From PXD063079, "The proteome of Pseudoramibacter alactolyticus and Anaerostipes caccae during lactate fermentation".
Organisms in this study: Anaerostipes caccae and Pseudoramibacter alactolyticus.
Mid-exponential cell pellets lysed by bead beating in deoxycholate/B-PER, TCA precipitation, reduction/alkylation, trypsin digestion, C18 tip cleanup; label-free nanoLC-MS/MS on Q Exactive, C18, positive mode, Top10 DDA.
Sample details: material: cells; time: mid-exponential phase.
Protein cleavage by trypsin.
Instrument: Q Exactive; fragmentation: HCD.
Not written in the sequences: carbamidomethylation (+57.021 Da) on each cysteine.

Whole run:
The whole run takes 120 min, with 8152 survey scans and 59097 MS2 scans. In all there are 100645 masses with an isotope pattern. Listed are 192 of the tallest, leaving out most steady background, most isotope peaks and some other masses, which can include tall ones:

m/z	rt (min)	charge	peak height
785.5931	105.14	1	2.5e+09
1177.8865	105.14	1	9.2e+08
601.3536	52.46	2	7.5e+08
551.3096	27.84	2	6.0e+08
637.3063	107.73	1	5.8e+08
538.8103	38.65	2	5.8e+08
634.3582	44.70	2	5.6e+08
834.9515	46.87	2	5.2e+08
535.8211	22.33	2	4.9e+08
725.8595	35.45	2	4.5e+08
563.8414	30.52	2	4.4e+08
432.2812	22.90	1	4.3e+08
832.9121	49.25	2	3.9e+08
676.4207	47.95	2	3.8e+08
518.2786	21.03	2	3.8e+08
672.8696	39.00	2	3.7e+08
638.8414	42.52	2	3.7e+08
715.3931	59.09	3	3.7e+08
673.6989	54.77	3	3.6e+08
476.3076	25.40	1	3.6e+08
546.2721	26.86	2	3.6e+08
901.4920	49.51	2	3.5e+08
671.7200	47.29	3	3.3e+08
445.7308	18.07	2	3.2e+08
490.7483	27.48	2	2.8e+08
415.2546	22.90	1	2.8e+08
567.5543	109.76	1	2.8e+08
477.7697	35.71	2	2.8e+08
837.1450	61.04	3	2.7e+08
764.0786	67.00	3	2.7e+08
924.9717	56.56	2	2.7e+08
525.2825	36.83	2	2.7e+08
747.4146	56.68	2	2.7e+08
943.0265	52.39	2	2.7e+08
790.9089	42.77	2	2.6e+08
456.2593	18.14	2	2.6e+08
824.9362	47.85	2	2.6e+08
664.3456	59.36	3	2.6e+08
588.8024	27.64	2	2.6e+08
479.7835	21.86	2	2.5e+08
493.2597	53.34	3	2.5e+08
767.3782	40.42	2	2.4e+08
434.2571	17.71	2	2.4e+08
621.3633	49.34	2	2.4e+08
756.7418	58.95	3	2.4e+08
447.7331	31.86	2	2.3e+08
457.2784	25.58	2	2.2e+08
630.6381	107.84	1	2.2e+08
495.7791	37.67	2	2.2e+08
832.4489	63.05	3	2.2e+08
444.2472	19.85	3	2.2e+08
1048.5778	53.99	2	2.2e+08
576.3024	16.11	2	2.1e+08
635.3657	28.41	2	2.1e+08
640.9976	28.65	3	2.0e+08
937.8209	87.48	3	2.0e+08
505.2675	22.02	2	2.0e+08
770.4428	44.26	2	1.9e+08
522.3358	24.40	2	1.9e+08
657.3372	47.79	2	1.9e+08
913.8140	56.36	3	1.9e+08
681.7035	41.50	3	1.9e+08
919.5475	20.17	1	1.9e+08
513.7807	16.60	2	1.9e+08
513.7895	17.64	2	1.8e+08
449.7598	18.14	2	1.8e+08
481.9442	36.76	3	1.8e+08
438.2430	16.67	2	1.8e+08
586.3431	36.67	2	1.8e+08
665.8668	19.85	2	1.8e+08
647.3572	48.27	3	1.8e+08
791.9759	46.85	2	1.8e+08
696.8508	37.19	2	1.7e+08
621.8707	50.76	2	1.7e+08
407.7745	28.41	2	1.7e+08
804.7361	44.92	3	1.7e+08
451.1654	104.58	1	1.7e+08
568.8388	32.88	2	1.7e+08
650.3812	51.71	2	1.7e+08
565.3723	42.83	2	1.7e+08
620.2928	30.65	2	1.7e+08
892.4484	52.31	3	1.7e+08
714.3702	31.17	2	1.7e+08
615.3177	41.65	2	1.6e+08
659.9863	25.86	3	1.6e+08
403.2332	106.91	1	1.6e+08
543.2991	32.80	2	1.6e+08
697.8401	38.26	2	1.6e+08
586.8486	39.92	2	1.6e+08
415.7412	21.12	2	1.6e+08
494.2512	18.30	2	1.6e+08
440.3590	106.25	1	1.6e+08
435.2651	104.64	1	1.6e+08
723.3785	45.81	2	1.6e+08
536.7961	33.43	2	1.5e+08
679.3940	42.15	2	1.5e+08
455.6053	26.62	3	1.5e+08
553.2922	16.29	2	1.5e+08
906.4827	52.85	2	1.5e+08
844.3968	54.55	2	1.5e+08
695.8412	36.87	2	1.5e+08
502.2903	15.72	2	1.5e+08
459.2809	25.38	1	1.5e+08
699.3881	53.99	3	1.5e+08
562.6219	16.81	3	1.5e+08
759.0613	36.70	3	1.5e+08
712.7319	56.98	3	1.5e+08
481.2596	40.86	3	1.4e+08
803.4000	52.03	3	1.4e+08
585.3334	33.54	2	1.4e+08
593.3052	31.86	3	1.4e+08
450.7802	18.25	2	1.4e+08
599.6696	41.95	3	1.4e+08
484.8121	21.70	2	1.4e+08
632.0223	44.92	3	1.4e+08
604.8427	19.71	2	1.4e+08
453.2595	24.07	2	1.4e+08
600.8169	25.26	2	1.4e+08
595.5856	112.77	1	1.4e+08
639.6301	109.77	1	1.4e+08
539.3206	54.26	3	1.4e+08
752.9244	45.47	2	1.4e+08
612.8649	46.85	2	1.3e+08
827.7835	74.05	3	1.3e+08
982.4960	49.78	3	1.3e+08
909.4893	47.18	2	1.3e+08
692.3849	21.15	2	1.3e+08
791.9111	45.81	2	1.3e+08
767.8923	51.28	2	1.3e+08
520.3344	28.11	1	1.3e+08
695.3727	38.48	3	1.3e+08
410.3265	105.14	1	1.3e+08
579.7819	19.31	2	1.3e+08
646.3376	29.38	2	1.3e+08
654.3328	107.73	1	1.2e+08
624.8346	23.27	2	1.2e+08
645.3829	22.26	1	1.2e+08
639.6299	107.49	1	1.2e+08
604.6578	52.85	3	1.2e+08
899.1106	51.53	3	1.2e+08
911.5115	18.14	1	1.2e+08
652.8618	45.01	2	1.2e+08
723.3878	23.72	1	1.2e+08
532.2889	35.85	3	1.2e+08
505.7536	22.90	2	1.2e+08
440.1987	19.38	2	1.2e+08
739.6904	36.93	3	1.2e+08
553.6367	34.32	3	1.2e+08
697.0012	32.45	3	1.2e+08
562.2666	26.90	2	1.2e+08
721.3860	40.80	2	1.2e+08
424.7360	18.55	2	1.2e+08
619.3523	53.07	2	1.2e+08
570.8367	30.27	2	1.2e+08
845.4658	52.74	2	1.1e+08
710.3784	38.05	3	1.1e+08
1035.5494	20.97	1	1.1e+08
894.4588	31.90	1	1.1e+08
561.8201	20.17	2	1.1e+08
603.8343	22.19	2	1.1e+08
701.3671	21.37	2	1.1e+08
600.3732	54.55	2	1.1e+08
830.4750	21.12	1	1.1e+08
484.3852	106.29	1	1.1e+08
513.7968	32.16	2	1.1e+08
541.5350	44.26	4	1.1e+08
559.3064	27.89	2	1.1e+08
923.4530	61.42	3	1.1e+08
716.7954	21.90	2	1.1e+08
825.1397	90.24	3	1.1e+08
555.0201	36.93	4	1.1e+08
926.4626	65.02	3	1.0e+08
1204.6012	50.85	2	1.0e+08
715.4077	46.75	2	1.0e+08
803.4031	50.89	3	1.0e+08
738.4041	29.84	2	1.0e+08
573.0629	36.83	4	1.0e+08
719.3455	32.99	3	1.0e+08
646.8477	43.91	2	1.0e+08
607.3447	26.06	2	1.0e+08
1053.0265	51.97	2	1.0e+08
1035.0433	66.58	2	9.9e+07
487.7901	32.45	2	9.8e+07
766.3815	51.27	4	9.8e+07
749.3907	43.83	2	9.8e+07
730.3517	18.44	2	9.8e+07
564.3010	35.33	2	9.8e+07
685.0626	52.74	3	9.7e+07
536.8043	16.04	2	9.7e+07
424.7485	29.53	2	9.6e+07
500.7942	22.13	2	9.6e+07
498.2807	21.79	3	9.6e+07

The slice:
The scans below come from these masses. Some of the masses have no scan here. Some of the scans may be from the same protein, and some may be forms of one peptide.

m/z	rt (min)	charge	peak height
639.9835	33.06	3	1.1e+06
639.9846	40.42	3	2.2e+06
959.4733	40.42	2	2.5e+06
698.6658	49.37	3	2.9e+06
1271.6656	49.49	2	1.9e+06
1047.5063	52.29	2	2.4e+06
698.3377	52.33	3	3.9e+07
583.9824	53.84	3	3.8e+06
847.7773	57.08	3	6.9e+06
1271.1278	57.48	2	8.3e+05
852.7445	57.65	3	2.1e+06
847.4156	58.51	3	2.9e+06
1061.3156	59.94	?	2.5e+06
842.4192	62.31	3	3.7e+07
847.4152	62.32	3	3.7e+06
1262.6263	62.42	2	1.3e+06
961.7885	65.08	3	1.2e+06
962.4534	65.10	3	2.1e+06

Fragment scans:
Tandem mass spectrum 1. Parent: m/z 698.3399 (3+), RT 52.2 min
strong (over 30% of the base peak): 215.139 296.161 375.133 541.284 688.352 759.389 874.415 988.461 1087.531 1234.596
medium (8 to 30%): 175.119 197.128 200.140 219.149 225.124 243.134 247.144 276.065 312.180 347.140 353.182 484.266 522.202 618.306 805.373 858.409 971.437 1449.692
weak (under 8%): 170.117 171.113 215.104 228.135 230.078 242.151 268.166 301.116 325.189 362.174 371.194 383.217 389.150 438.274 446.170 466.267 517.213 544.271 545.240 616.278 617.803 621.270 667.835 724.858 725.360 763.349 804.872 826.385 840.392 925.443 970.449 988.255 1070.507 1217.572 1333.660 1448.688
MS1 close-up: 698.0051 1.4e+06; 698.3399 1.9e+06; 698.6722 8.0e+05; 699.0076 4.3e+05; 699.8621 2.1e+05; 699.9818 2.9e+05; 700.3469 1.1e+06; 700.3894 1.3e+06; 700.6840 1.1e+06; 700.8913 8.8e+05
Putative peptide: ELAGLCDVFVNDAFGTAHR at M+1
Certainty: very strong, 99%
Peaks accounted for: 171.113 = int(GL); 175.119 = y1; 215.104 = int(DV); 215.139 = a2; 219.149 = int(VF-CO); 225.124 = b2-H2O; 230.078 = int(ND); 242.151 = int(LAG); 243.134 = b2; 247.144 = int(VF); 276.065 = int(CD); 296.161 = b3-H2O; 301.116 = int(NDA); 312.180 = y2; 353.182 = b4-H2O; 362.174 = int(DVF); 371.194 = b4; 375.133 = int(CDV); 383.217 = y3; 389.150 = int(LCD); 446.170 = int(GLCD); 466.267 = b5-H2O; 484.266 = y4; 522.202 = int(CDVF); 541.284 = y5; 544.271 = y10++; 617.803 = y11++; 618.306 = y11++ 13C; 688.352 = y6; 724.858 = y13++; 725.360 = y13++ 13C; 759.389 = y7; 804.872 = y14++; 805.373 = y14++ 13C; 840.392 = b8-H2O; 858.409 = b8; 874.415 = y8; 925.443 = y17++; 970.449 = y9-H2O; 971.437 = y9-NH3; 988.461 = y9; 1070.507 = y10-NH3; 1087.531 = y10; 1217.572 = y11-NH3; 1234.596 = y11; 1333.660 = y12; 1448.688 = y13; 1449.692 = y13 13C

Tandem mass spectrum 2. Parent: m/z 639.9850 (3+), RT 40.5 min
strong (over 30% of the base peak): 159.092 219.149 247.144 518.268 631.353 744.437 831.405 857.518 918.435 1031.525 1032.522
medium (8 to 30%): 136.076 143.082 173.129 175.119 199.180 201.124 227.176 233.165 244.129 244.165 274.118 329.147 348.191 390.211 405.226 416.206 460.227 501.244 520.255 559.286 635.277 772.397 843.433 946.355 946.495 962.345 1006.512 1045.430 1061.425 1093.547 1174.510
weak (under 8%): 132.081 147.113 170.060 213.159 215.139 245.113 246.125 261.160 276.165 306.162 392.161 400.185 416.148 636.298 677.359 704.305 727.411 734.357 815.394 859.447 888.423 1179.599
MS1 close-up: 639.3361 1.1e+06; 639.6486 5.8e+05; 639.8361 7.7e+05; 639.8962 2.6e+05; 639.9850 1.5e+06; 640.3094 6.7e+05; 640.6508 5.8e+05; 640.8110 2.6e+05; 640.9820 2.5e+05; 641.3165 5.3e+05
Putative peptide: AAADAM(ox)QDGDVILLQNTR
Certainty: very strong, 99%
Peaks accounted for: 143.082 = b2; 175.119 = y1; 276.165 = y2; 329.147 = b4; 390.211 = y3; 400.185 = b5; 501.244 = y4-NH3; 518.268 = y4; 631.353 = y5; 677.359 = y12-H2O++; 727.411 = y6-NH3; 744.437 = y6; 857.518 = y7; 888.423 = y16++; 962.345 = b10; 1061.425 = b11; 1174.510 = b12
Looks chimeric with: VFISPVDDVMR, charge 2, m/z 639.33; its peaks: 247.144 = b2; 306.162 = y2; 405.226 = y3; 520.255 = y4; 831.405 = y7; 918.435 = y8; 1031.525 = y9

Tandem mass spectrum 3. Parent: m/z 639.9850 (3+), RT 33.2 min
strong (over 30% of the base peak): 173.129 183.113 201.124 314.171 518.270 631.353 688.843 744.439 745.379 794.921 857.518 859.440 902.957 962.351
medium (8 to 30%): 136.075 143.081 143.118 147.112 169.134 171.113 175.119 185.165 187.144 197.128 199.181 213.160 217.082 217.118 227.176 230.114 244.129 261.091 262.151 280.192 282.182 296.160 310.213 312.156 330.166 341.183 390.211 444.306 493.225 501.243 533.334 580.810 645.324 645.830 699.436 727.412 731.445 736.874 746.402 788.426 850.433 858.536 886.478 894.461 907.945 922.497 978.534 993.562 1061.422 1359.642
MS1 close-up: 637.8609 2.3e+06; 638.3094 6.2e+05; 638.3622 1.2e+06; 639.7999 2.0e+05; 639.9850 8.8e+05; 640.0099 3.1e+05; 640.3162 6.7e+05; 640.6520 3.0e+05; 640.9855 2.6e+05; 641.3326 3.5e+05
Same precursor as scan 2, but 7 min earlier. The peaks in common include scan 2's b10, b11, y1, y3, y4, y5, y6 and y7.
Putative peptide: AAADAM(ox)QDGDVILLQNTR
Certainty: strong, 90%
Peaks accounted for: 143.081 = b2; 175.119 = y1; 390.211 = y3; 501.243 = y4-NH3; 518.270 = y4; 631.353 = y5; 727.412 = y6-NH3; 744.439 = y6; 857.518 = y7; 962.351 = b10; 1061.422 = b11

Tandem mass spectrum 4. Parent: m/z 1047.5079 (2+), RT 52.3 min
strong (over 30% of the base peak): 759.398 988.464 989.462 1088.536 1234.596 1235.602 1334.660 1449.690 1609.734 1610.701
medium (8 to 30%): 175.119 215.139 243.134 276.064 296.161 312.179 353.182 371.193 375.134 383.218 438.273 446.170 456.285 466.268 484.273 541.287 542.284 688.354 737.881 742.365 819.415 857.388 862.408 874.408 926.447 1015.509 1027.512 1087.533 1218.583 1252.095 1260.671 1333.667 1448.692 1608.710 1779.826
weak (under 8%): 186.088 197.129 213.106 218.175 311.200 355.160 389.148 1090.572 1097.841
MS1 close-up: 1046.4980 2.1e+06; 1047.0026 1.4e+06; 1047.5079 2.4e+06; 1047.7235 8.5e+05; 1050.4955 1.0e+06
Putative peptide: ELAGLCDVFVNDAFGTAHR at M+2
Certainty: very strong, 99%
Peaks accounted for: 175.119 = y1; 215.139 = a2; 243.134 = b2; 276.064 = int(CD); 296.161 = b3-H2O; 312.179 = y2; 353.182 = b4-H2O; 371.193 = b4; 375.134 = int(CDV); 383.218 = y3; 389.148 = int(LCD); 446.170 = int(GLCD); 456.285 = a5; 466.268 = b5-H2O; 484.273 = b5; 541.287 = y5; 688.354 = y6; 742.365 = y7-NH3; 759.398 = y7; 857.388 = y8-NH3; 874.408 = y8; 988.464 = y9; 989.462 = y9 13C; 1087.533 = y10; 1088.536 = y10 13C; 1218.583 = b11; 1234.596 = y11; 1235.602 = y11 13C; 1333.667 = y12; 1334.660 = y12 13C; 1448.692 = y13; 1449.690 = y13 13C

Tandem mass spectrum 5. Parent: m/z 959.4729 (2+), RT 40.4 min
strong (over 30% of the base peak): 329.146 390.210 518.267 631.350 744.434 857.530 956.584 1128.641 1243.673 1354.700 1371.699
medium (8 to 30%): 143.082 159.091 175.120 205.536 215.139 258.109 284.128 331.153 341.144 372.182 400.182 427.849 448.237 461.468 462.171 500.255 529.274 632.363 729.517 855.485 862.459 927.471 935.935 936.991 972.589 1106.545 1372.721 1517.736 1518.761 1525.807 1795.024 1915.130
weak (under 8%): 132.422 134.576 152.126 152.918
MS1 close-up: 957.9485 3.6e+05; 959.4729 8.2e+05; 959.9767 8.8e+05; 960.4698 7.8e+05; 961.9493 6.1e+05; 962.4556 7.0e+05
Same neutral mass as scan 2, at another charge and at about the same time. Shared peaks include that scan's b4, b5, y1, y3, y4, y5, y6 and y7.
Putative peptide: AAADAM(ox)QDGDVILLQNTR
Certainty: very strong, 98%
Peaks accounted for: 143.082 = b2; 175.120 = y1; 258.109 = int(AAD); 329.146 = b4; 390.210 = y3; 400.182 = b5; 500.255 = y4-H2O; 518.267 = y4; 631.350 = y5; 744.434 = y6; 857.530 = y7; 927.471 = precursor-CH4SO++; 956.584 = y8; 1128.641 = y10; 1243.673 = y11; 1354.700 = y12-NH3; 1371.699 = y12; 1518.761 = y13; 1525.807 = y14-CH4SO

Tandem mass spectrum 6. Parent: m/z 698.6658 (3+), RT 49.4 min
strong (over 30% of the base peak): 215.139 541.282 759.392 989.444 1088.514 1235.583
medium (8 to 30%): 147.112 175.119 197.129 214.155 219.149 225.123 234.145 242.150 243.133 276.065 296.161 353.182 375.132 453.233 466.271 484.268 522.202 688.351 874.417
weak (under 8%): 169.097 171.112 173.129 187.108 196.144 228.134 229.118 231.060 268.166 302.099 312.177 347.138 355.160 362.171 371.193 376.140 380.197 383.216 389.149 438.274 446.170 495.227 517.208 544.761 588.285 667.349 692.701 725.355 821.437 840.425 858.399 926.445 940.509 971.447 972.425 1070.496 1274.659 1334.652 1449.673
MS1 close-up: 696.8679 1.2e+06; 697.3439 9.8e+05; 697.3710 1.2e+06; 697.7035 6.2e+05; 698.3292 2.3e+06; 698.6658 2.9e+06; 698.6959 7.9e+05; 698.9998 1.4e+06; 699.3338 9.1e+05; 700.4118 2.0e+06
Putative peptide: ELAGLCDVFVN(deam)DAFGTAHR at M+1
Certainty: strong, 90%
Peaks accounted for: 171.112 = int(GL); 175.119 = y1; 215.139 = a2; 225.123 = b2-H2O; 231.060 = int(N(deam)D); 242.150 = int(LAG); 243.133 = b2; 276.065 = int(CD); 296.161 = b3-H2O; 302.099 = int(N(deam)DA); 312.177 = y2; 353.182 = b4-H2O; 362.171 = int(DVF); 371.193 = b4; 375.132 = int(CDV); 380.197 = y7++; 383.216 = y3; 389.149 = int(LCD); 446.170 = int(GLCD); 466.271 = b5-H2O; 484.268 = b5; 495.227 = y9++; 522.202 = int(CDVF); 541.282 = y5; 544.761 = y10++; 688.351 = y6; 725.355 = y13++; 759.392 = y7; 858.399 = b8; 874.417 = y8; 971.447 = y9-H2O; 972.425 = y9-NH3; 989.444 = y9; 1070.496 = y10-H2O; 1088.514 = y10; 1235.583 = y11; 1334.652 = y12; 1449.673 = y13

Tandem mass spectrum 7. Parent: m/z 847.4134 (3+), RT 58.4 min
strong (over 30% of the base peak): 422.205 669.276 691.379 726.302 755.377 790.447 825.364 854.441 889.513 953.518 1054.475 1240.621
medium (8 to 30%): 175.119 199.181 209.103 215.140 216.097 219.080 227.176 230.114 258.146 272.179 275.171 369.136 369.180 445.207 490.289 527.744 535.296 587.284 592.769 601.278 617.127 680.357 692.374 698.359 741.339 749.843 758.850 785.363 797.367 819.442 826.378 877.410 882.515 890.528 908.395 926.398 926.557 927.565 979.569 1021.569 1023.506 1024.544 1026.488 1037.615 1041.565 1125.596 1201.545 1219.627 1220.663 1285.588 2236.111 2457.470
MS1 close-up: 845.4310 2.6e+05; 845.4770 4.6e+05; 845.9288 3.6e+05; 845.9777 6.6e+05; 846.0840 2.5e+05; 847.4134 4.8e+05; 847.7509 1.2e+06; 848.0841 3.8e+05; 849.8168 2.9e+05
Putative peptide: AHCSNVGVTQFVDTAVVGYLM(ox)QK
Certainty: very strong, 99%
Peaks accounted for: 209.103 = b2; 230.114 = int(TQ); 258.146 = y2-NH3; 275.171 = y2; 369.136 = b3; 422.205 = y3; 527.744 = b10++; 535.296 = y4; 592.769 = b11-NH3++; 601.278 = b11++; 669.276 = b6; 691.379 = y6-CH4SO; 698.359 = y5; 726.302 = b7; 749.843 = b14-H2O++; 755.377 = y6; 758.850 = b14++; 785.363 = b15-H2O++; 790.447 = y7-CH4SO; 825.364 = b8; 854.441 = y7; 889.513 = y8-CH4SO; 908.395 = b9-H2O; 926.398 = b9; 953.518 = y8; 1024.544 = y9; 1054.475 = b10; 1125.596 = y10; 1201.545 = b11; 1240.621 = y11

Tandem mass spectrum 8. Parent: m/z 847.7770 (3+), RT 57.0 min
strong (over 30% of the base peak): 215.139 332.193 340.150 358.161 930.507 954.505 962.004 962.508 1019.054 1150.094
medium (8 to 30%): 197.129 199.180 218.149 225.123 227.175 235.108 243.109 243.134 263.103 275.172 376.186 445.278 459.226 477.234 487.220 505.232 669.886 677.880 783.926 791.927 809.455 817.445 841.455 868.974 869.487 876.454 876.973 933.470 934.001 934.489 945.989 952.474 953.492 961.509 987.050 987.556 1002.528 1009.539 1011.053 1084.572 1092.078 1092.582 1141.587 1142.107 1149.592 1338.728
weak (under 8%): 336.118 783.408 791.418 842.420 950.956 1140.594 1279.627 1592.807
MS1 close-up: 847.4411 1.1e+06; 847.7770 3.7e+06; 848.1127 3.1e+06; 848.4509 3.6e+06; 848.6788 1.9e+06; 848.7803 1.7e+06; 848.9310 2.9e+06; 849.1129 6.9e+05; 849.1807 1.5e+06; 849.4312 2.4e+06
Putative peptide: EIDFLGNAVNNPERPM(ox)VAILGGAK
Certainty: very strong, 99%
Peaks accounted for: 199.180 = int(IL-CO); 215.139 = a2; 218.149 = y2; 225.123 = b2-H2O; 227.175 = int(IL); 235.108 = int(DF-CO); 243.109 = int(GNA); 243.134 = b2; 263.103 = int(DF); 275.172 = y3; 332.193 = y4; 340.150 = b3-H2O; 358.161 = b3; 376.186 = int(IDF); 445.278 = y5; 477.234 = a4; 487.220 = b4-H2O; 505.232 = b4; 677.880 = y13++; 783.408 = y15-NH3++; 791.927 = y15++; 809.455 = y16-CH4SO++; 841.455 = y16++; 876.973 = y17++; 930.507 = y19-CH4SO++; 934.001 = y18++; 953.492 = y19-H2O++; 962.508 = y19++; 987.050 = y20-CH4SO++; 987.556 = y20-CH4SO++ 13C; 1019.054 = y20++; 1092.582 = y21++; 1141.587 = y22-NH3++; 1150.094 = y22++

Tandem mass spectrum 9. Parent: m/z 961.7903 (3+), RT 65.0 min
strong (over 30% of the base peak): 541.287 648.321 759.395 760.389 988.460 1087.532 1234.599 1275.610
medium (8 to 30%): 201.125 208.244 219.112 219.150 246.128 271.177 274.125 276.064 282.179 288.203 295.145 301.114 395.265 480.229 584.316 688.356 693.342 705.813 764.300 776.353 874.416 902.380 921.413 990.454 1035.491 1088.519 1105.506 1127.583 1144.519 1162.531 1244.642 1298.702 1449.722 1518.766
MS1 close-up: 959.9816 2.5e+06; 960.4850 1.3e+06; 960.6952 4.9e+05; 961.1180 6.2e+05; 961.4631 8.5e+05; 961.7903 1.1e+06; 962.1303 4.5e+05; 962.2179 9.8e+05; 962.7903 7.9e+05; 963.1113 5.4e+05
Putative peptide: NGEEFSKELAGLCDVFVNDAFGTAHR
Certainty: strong, 90%
Peaks accounted for: 219.112 = int(AF); 246.128 = int(LC-CO); 274.125 = int(LC); 276.064 = int(CD); 301.114 = b3; 541.287 = y5; 688.356 = y6; 759.395 = y7; 874.416 = y8; 921.413 = b8; 988.460 = y9; 1087.532 = y10; 1105.506 = b10; 1144.519 = b11-H2O; 1162.531 = b11; 1234.599 = y11; 1275.610 = b12

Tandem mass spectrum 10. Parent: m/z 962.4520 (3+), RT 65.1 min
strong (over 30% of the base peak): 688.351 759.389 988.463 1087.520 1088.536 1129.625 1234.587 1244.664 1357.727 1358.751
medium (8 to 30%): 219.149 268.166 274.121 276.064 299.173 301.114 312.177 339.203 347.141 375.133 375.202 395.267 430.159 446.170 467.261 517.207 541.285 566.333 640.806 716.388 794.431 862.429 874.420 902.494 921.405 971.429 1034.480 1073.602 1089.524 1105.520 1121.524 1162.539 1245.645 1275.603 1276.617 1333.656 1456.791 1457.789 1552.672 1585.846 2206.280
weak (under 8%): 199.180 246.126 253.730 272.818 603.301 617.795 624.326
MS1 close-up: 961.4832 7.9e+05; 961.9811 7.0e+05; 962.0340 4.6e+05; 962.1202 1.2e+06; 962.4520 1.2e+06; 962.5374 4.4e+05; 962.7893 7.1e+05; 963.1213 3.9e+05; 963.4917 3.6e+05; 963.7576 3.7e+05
Putative peptide: NGEEFSKELAGLCDVFVNDAFGTAHR at M+2
Certainty: very strong, 99%
Peaks accounted for: 246.126 = int(LC-CO); 274.121 = int(LC); 276.064 = int(CD); 301.114 = b3; 312.177 = y2; 375.133 = int(CDV); 430.159 = b4; 446.170 = int(GLCD); 541.285 = y5; 617.795 = y11++; 688.351 = y6; 759.389 = y7; 874.420 = y8; 921.405 = b8; 971.429 = y9-NH3; 988.463 = y9; 1034.480 = b9; 1087.520 = y10; 1105.520 = b10; 1162.539 = b11; 1234.587 = y11; 1275.603 = b12; 1276.617 = b12 13C; 1333.656 = y12

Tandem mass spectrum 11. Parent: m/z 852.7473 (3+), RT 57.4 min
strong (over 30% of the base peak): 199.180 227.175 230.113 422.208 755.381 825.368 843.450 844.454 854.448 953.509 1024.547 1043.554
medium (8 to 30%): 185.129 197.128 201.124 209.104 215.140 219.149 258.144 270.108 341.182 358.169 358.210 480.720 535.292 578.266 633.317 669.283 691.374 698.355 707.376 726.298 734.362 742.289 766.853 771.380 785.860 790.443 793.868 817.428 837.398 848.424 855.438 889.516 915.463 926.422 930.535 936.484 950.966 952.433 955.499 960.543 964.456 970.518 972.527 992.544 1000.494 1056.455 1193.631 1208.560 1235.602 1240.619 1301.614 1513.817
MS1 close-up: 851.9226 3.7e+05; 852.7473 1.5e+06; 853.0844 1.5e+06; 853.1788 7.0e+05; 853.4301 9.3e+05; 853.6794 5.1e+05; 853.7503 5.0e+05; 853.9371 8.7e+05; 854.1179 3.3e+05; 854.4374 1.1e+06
Putative peptide: no confident match

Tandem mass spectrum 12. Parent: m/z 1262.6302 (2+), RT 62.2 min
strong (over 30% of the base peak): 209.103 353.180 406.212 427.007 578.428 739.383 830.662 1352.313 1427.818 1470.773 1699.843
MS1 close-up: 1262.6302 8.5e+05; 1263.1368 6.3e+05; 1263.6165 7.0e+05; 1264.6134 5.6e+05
Putative peptide: AHCSNVGVTQFVDTAVVGYLMQK
Certainty: weak, 60%
Alternatives: other (weak, 40%)
Peaks accounted for: 209.103 = b2; 406.212 = y3; 739.383 = y6; 1470.773 = y13

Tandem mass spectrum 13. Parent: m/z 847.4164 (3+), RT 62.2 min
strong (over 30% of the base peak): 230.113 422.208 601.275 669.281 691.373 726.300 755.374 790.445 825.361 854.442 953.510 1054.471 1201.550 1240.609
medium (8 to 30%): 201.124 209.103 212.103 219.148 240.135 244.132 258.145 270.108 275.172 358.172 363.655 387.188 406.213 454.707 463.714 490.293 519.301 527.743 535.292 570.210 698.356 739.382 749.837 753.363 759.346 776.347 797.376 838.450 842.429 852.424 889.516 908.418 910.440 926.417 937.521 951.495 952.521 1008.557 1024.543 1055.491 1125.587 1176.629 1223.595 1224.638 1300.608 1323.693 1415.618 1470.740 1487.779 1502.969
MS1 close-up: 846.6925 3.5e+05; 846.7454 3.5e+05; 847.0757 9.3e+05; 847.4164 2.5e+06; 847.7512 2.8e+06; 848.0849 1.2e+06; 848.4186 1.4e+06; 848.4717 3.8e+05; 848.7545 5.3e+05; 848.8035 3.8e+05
Same precursor as scan 7, but 4 min later. The peaks in common include scan 7's y4, y5, y6, y7, y8, y9, y10 and y11.
Putative peptide: AHCSNVGVTQFVDTAVVGYLM(ox)QK
Certainty: very strong, 99%
Peaks accounted for: 201.124 = int(VT); 209.103 = b2; 212.103 = int(TQ-H2O); 230.113 = int(TQ); 258.145 = y2-NH3; 275.172 = y2; 358.172 = int(SNVG); 363.655 = b7++; 387.188 = int(VDTA); 422.208 = y3; 454.707 = b9-H2O++; 463.714 = b9++; 527.743 = b10++; 535.292 = y4; 570.210 = b5; 601.275 = b11++; 669.281 = b6; 698.356 = y5; 726.300 = b7; 749.837 = b14-H2O++; 755.374 = y6; 790.445 = y7-CH4SO; 797.376 = a8; 825.361 = b8; 854.442 = y7; 889.516 = y8-CH4SO; 908.418 = b9-H2O; 926.417 = b9; 953.510 = y8; 1024.543 = y9; 1054.471 = b10; 1125.587 = y10; 1176.629 = y11-CH4SO; 1201.550 = b11; 1223.595 = y11-NH3; 1240.609 = y11; 1300.608 = b12; 1415.618 = b13

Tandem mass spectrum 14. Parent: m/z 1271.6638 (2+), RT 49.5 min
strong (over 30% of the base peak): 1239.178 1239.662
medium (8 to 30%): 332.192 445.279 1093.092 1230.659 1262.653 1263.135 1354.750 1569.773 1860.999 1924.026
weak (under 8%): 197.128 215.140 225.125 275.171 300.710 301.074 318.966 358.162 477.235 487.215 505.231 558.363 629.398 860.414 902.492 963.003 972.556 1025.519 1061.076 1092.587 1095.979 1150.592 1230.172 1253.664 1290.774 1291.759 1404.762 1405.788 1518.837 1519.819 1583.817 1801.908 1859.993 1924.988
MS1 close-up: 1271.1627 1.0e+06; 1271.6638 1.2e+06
Putative peptide: EIDFLGNAVNNPERPM(ox)VAILGGAK at M+1
Certainty: weak, 45%
Alternatives: EIDFLGNAVN(deam)NPERPM(ox)VAILGGAK (very weak, 35%); EIDFLGNAVNN(deam)PERPM(ox)VAILGGAK (very weak, 10%); other (very weak, 10%)
Either deamidation, or the instrument picked a heavier isotope.
Peaks accounted for (first sequence): 215.140 = a2; 225.125 = b2-H2O; 275.171 = y3; 332.192 = y4; 358.162 = b3; 445.279 = y5; 477.235 = a4; 487.215 = b4-H2O; 505.231 = b4; 558.363 = y6; 629.398 = y7; 860.414 = b8; 972.556 = y10; 1092.587 = y21++; 1093.092 = y21++ 13C; 1262.653 = precursor-NH3++; 1354.750 = y13; 1518.837 = y15-CH4SO; 1569.773 = b14; 1924.026 = y19

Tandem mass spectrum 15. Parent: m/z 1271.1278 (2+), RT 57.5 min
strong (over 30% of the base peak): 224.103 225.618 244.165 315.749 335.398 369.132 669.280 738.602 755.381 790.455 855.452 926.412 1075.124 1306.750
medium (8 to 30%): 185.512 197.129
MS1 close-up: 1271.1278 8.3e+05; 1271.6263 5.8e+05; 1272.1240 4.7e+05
Putative peptide: no confident match

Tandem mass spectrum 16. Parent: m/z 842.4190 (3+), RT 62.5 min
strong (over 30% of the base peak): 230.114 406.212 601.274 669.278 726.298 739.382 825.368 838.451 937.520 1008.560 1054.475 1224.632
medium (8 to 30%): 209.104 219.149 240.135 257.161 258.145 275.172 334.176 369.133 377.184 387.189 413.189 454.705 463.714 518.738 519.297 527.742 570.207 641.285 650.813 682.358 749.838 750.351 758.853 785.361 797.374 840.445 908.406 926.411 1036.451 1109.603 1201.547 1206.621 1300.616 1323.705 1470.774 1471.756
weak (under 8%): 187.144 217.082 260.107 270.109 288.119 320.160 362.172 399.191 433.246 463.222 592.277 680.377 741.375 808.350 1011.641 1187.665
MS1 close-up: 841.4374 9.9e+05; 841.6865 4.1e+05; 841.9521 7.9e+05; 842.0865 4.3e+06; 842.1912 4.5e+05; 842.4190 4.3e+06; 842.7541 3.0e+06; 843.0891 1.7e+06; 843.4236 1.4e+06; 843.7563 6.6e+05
Putative peptide: AHCSNVGVTQFVDTAVVGYLMQK at M+1
Certainty: very strong, 99%
Peaks accounted for: 209.104 = b2; 217.082 = int(DT); 230.114 = int(TQ); 257.161 = y2-H2O; 258.145 = y2-NH3; 260.107 = int(MQ); 270.109 = int(DTA-H2O); 275.172 = y2; 288.119 = int(DTA); 320.160 = int(VGY); 334.176 = int(GYL); 362.172 = int(FVD); 369.133 = b3; 377.184 = int(TQF); 387.189 = int(VDTA); 406.212 = y3; 413.189 = b8++; 433.246 = int(VGYL); 454.705 = b9-H2O++; 463.222 = int(FVDT); 463.714 = b9++; 518.738 = b10-H2O++; 519.297 = y4; 527.742 = b10++; 570.207 = b5; 592.277 = b11-H2O++; 601.274 = b11++; 641.285 = a6; 650.813 = b12++; 669.278 = b6; 682.358 = y5; 726.298 = b7; 739.382 = y6; 749.838 = b14-H2O++; 758.853 = b14++; 785.361 = b15-H2O++; 797.374 = a8; 808.350 = b8-NH3; 825.368 = b8; 838.451 = y7; 908.406 = b9-H2O; 926.411 = b9; 937.520 = y8; 1008.560 = y9; 1036.451 = b10-H2O; 1054.475 = b10; 1109.603 = y10; 1201.547 = b11; 1206.621 = y11-H2O; 1224.632 = y11; 1300.616 = b12; 1323.705 = y12; 1470.774 = y13

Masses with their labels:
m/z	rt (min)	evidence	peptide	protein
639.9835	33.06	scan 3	AAADAM(ox)QDGDVILLQNTR	pgk
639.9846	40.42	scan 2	AAADAM(ox)QDGDVILLQNTR	pgk
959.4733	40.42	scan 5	AAADAM(ox)QDGDVILLQNTR	pgk
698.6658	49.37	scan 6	ELAGLCDVFVN(deam)DAFGTAHR at M+1	pgk
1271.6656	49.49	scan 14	EIDFLGNAVNNPERPM(ox)VAILGGAK at M+1 (uncertain)	pgk
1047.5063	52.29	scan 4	ELAGLCDVFVNDAFGTAHR at M+2	pgk
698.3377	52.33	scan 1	ELAGLCDVFVNDAFGTAHR at M+1	pgk
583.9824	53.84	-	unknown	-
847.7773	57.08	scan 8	EIDFLGNAVNNPERPM(ox)VAILGGAK	pgk
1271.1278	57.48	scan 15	unknown	-
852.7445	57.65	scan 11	unknown	-
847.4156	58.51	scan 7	AHCSNVGVTQFVDTAVVGYLM(ox)QK	pgk
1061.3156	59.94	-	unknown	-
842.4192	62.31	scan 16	AHCSNVGVTQFVDTAVVGYLMQK at M+1	pgk
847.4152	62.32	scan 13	AHCSNVGVTQFVDTAVVGYLM(ox)QK	pgk
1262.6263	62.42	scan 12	AHCSNVGVTQFVDTAVVGYLMQK (uncertain)	pgk, if the peptide is right
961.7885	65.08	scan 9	NGEEFSKELAGLCDVFVNDAFGTAHR	pgk
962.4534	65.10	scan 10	NGEEFSKELAGLCDVFVNDAFGTAHR at M+2	pgk

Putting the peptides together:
- Scans 1, 2, 3, 4, 5, 6, 7, 8, 9, 10, 13, 14 and 16: 5 peptides of Phosphoglycerate kinase (pgk, B0MGD2, Anaerostipes caccae). These scans cover residues 104-121 and 129-201 of its 397 residues. Scan 12 may belong here too.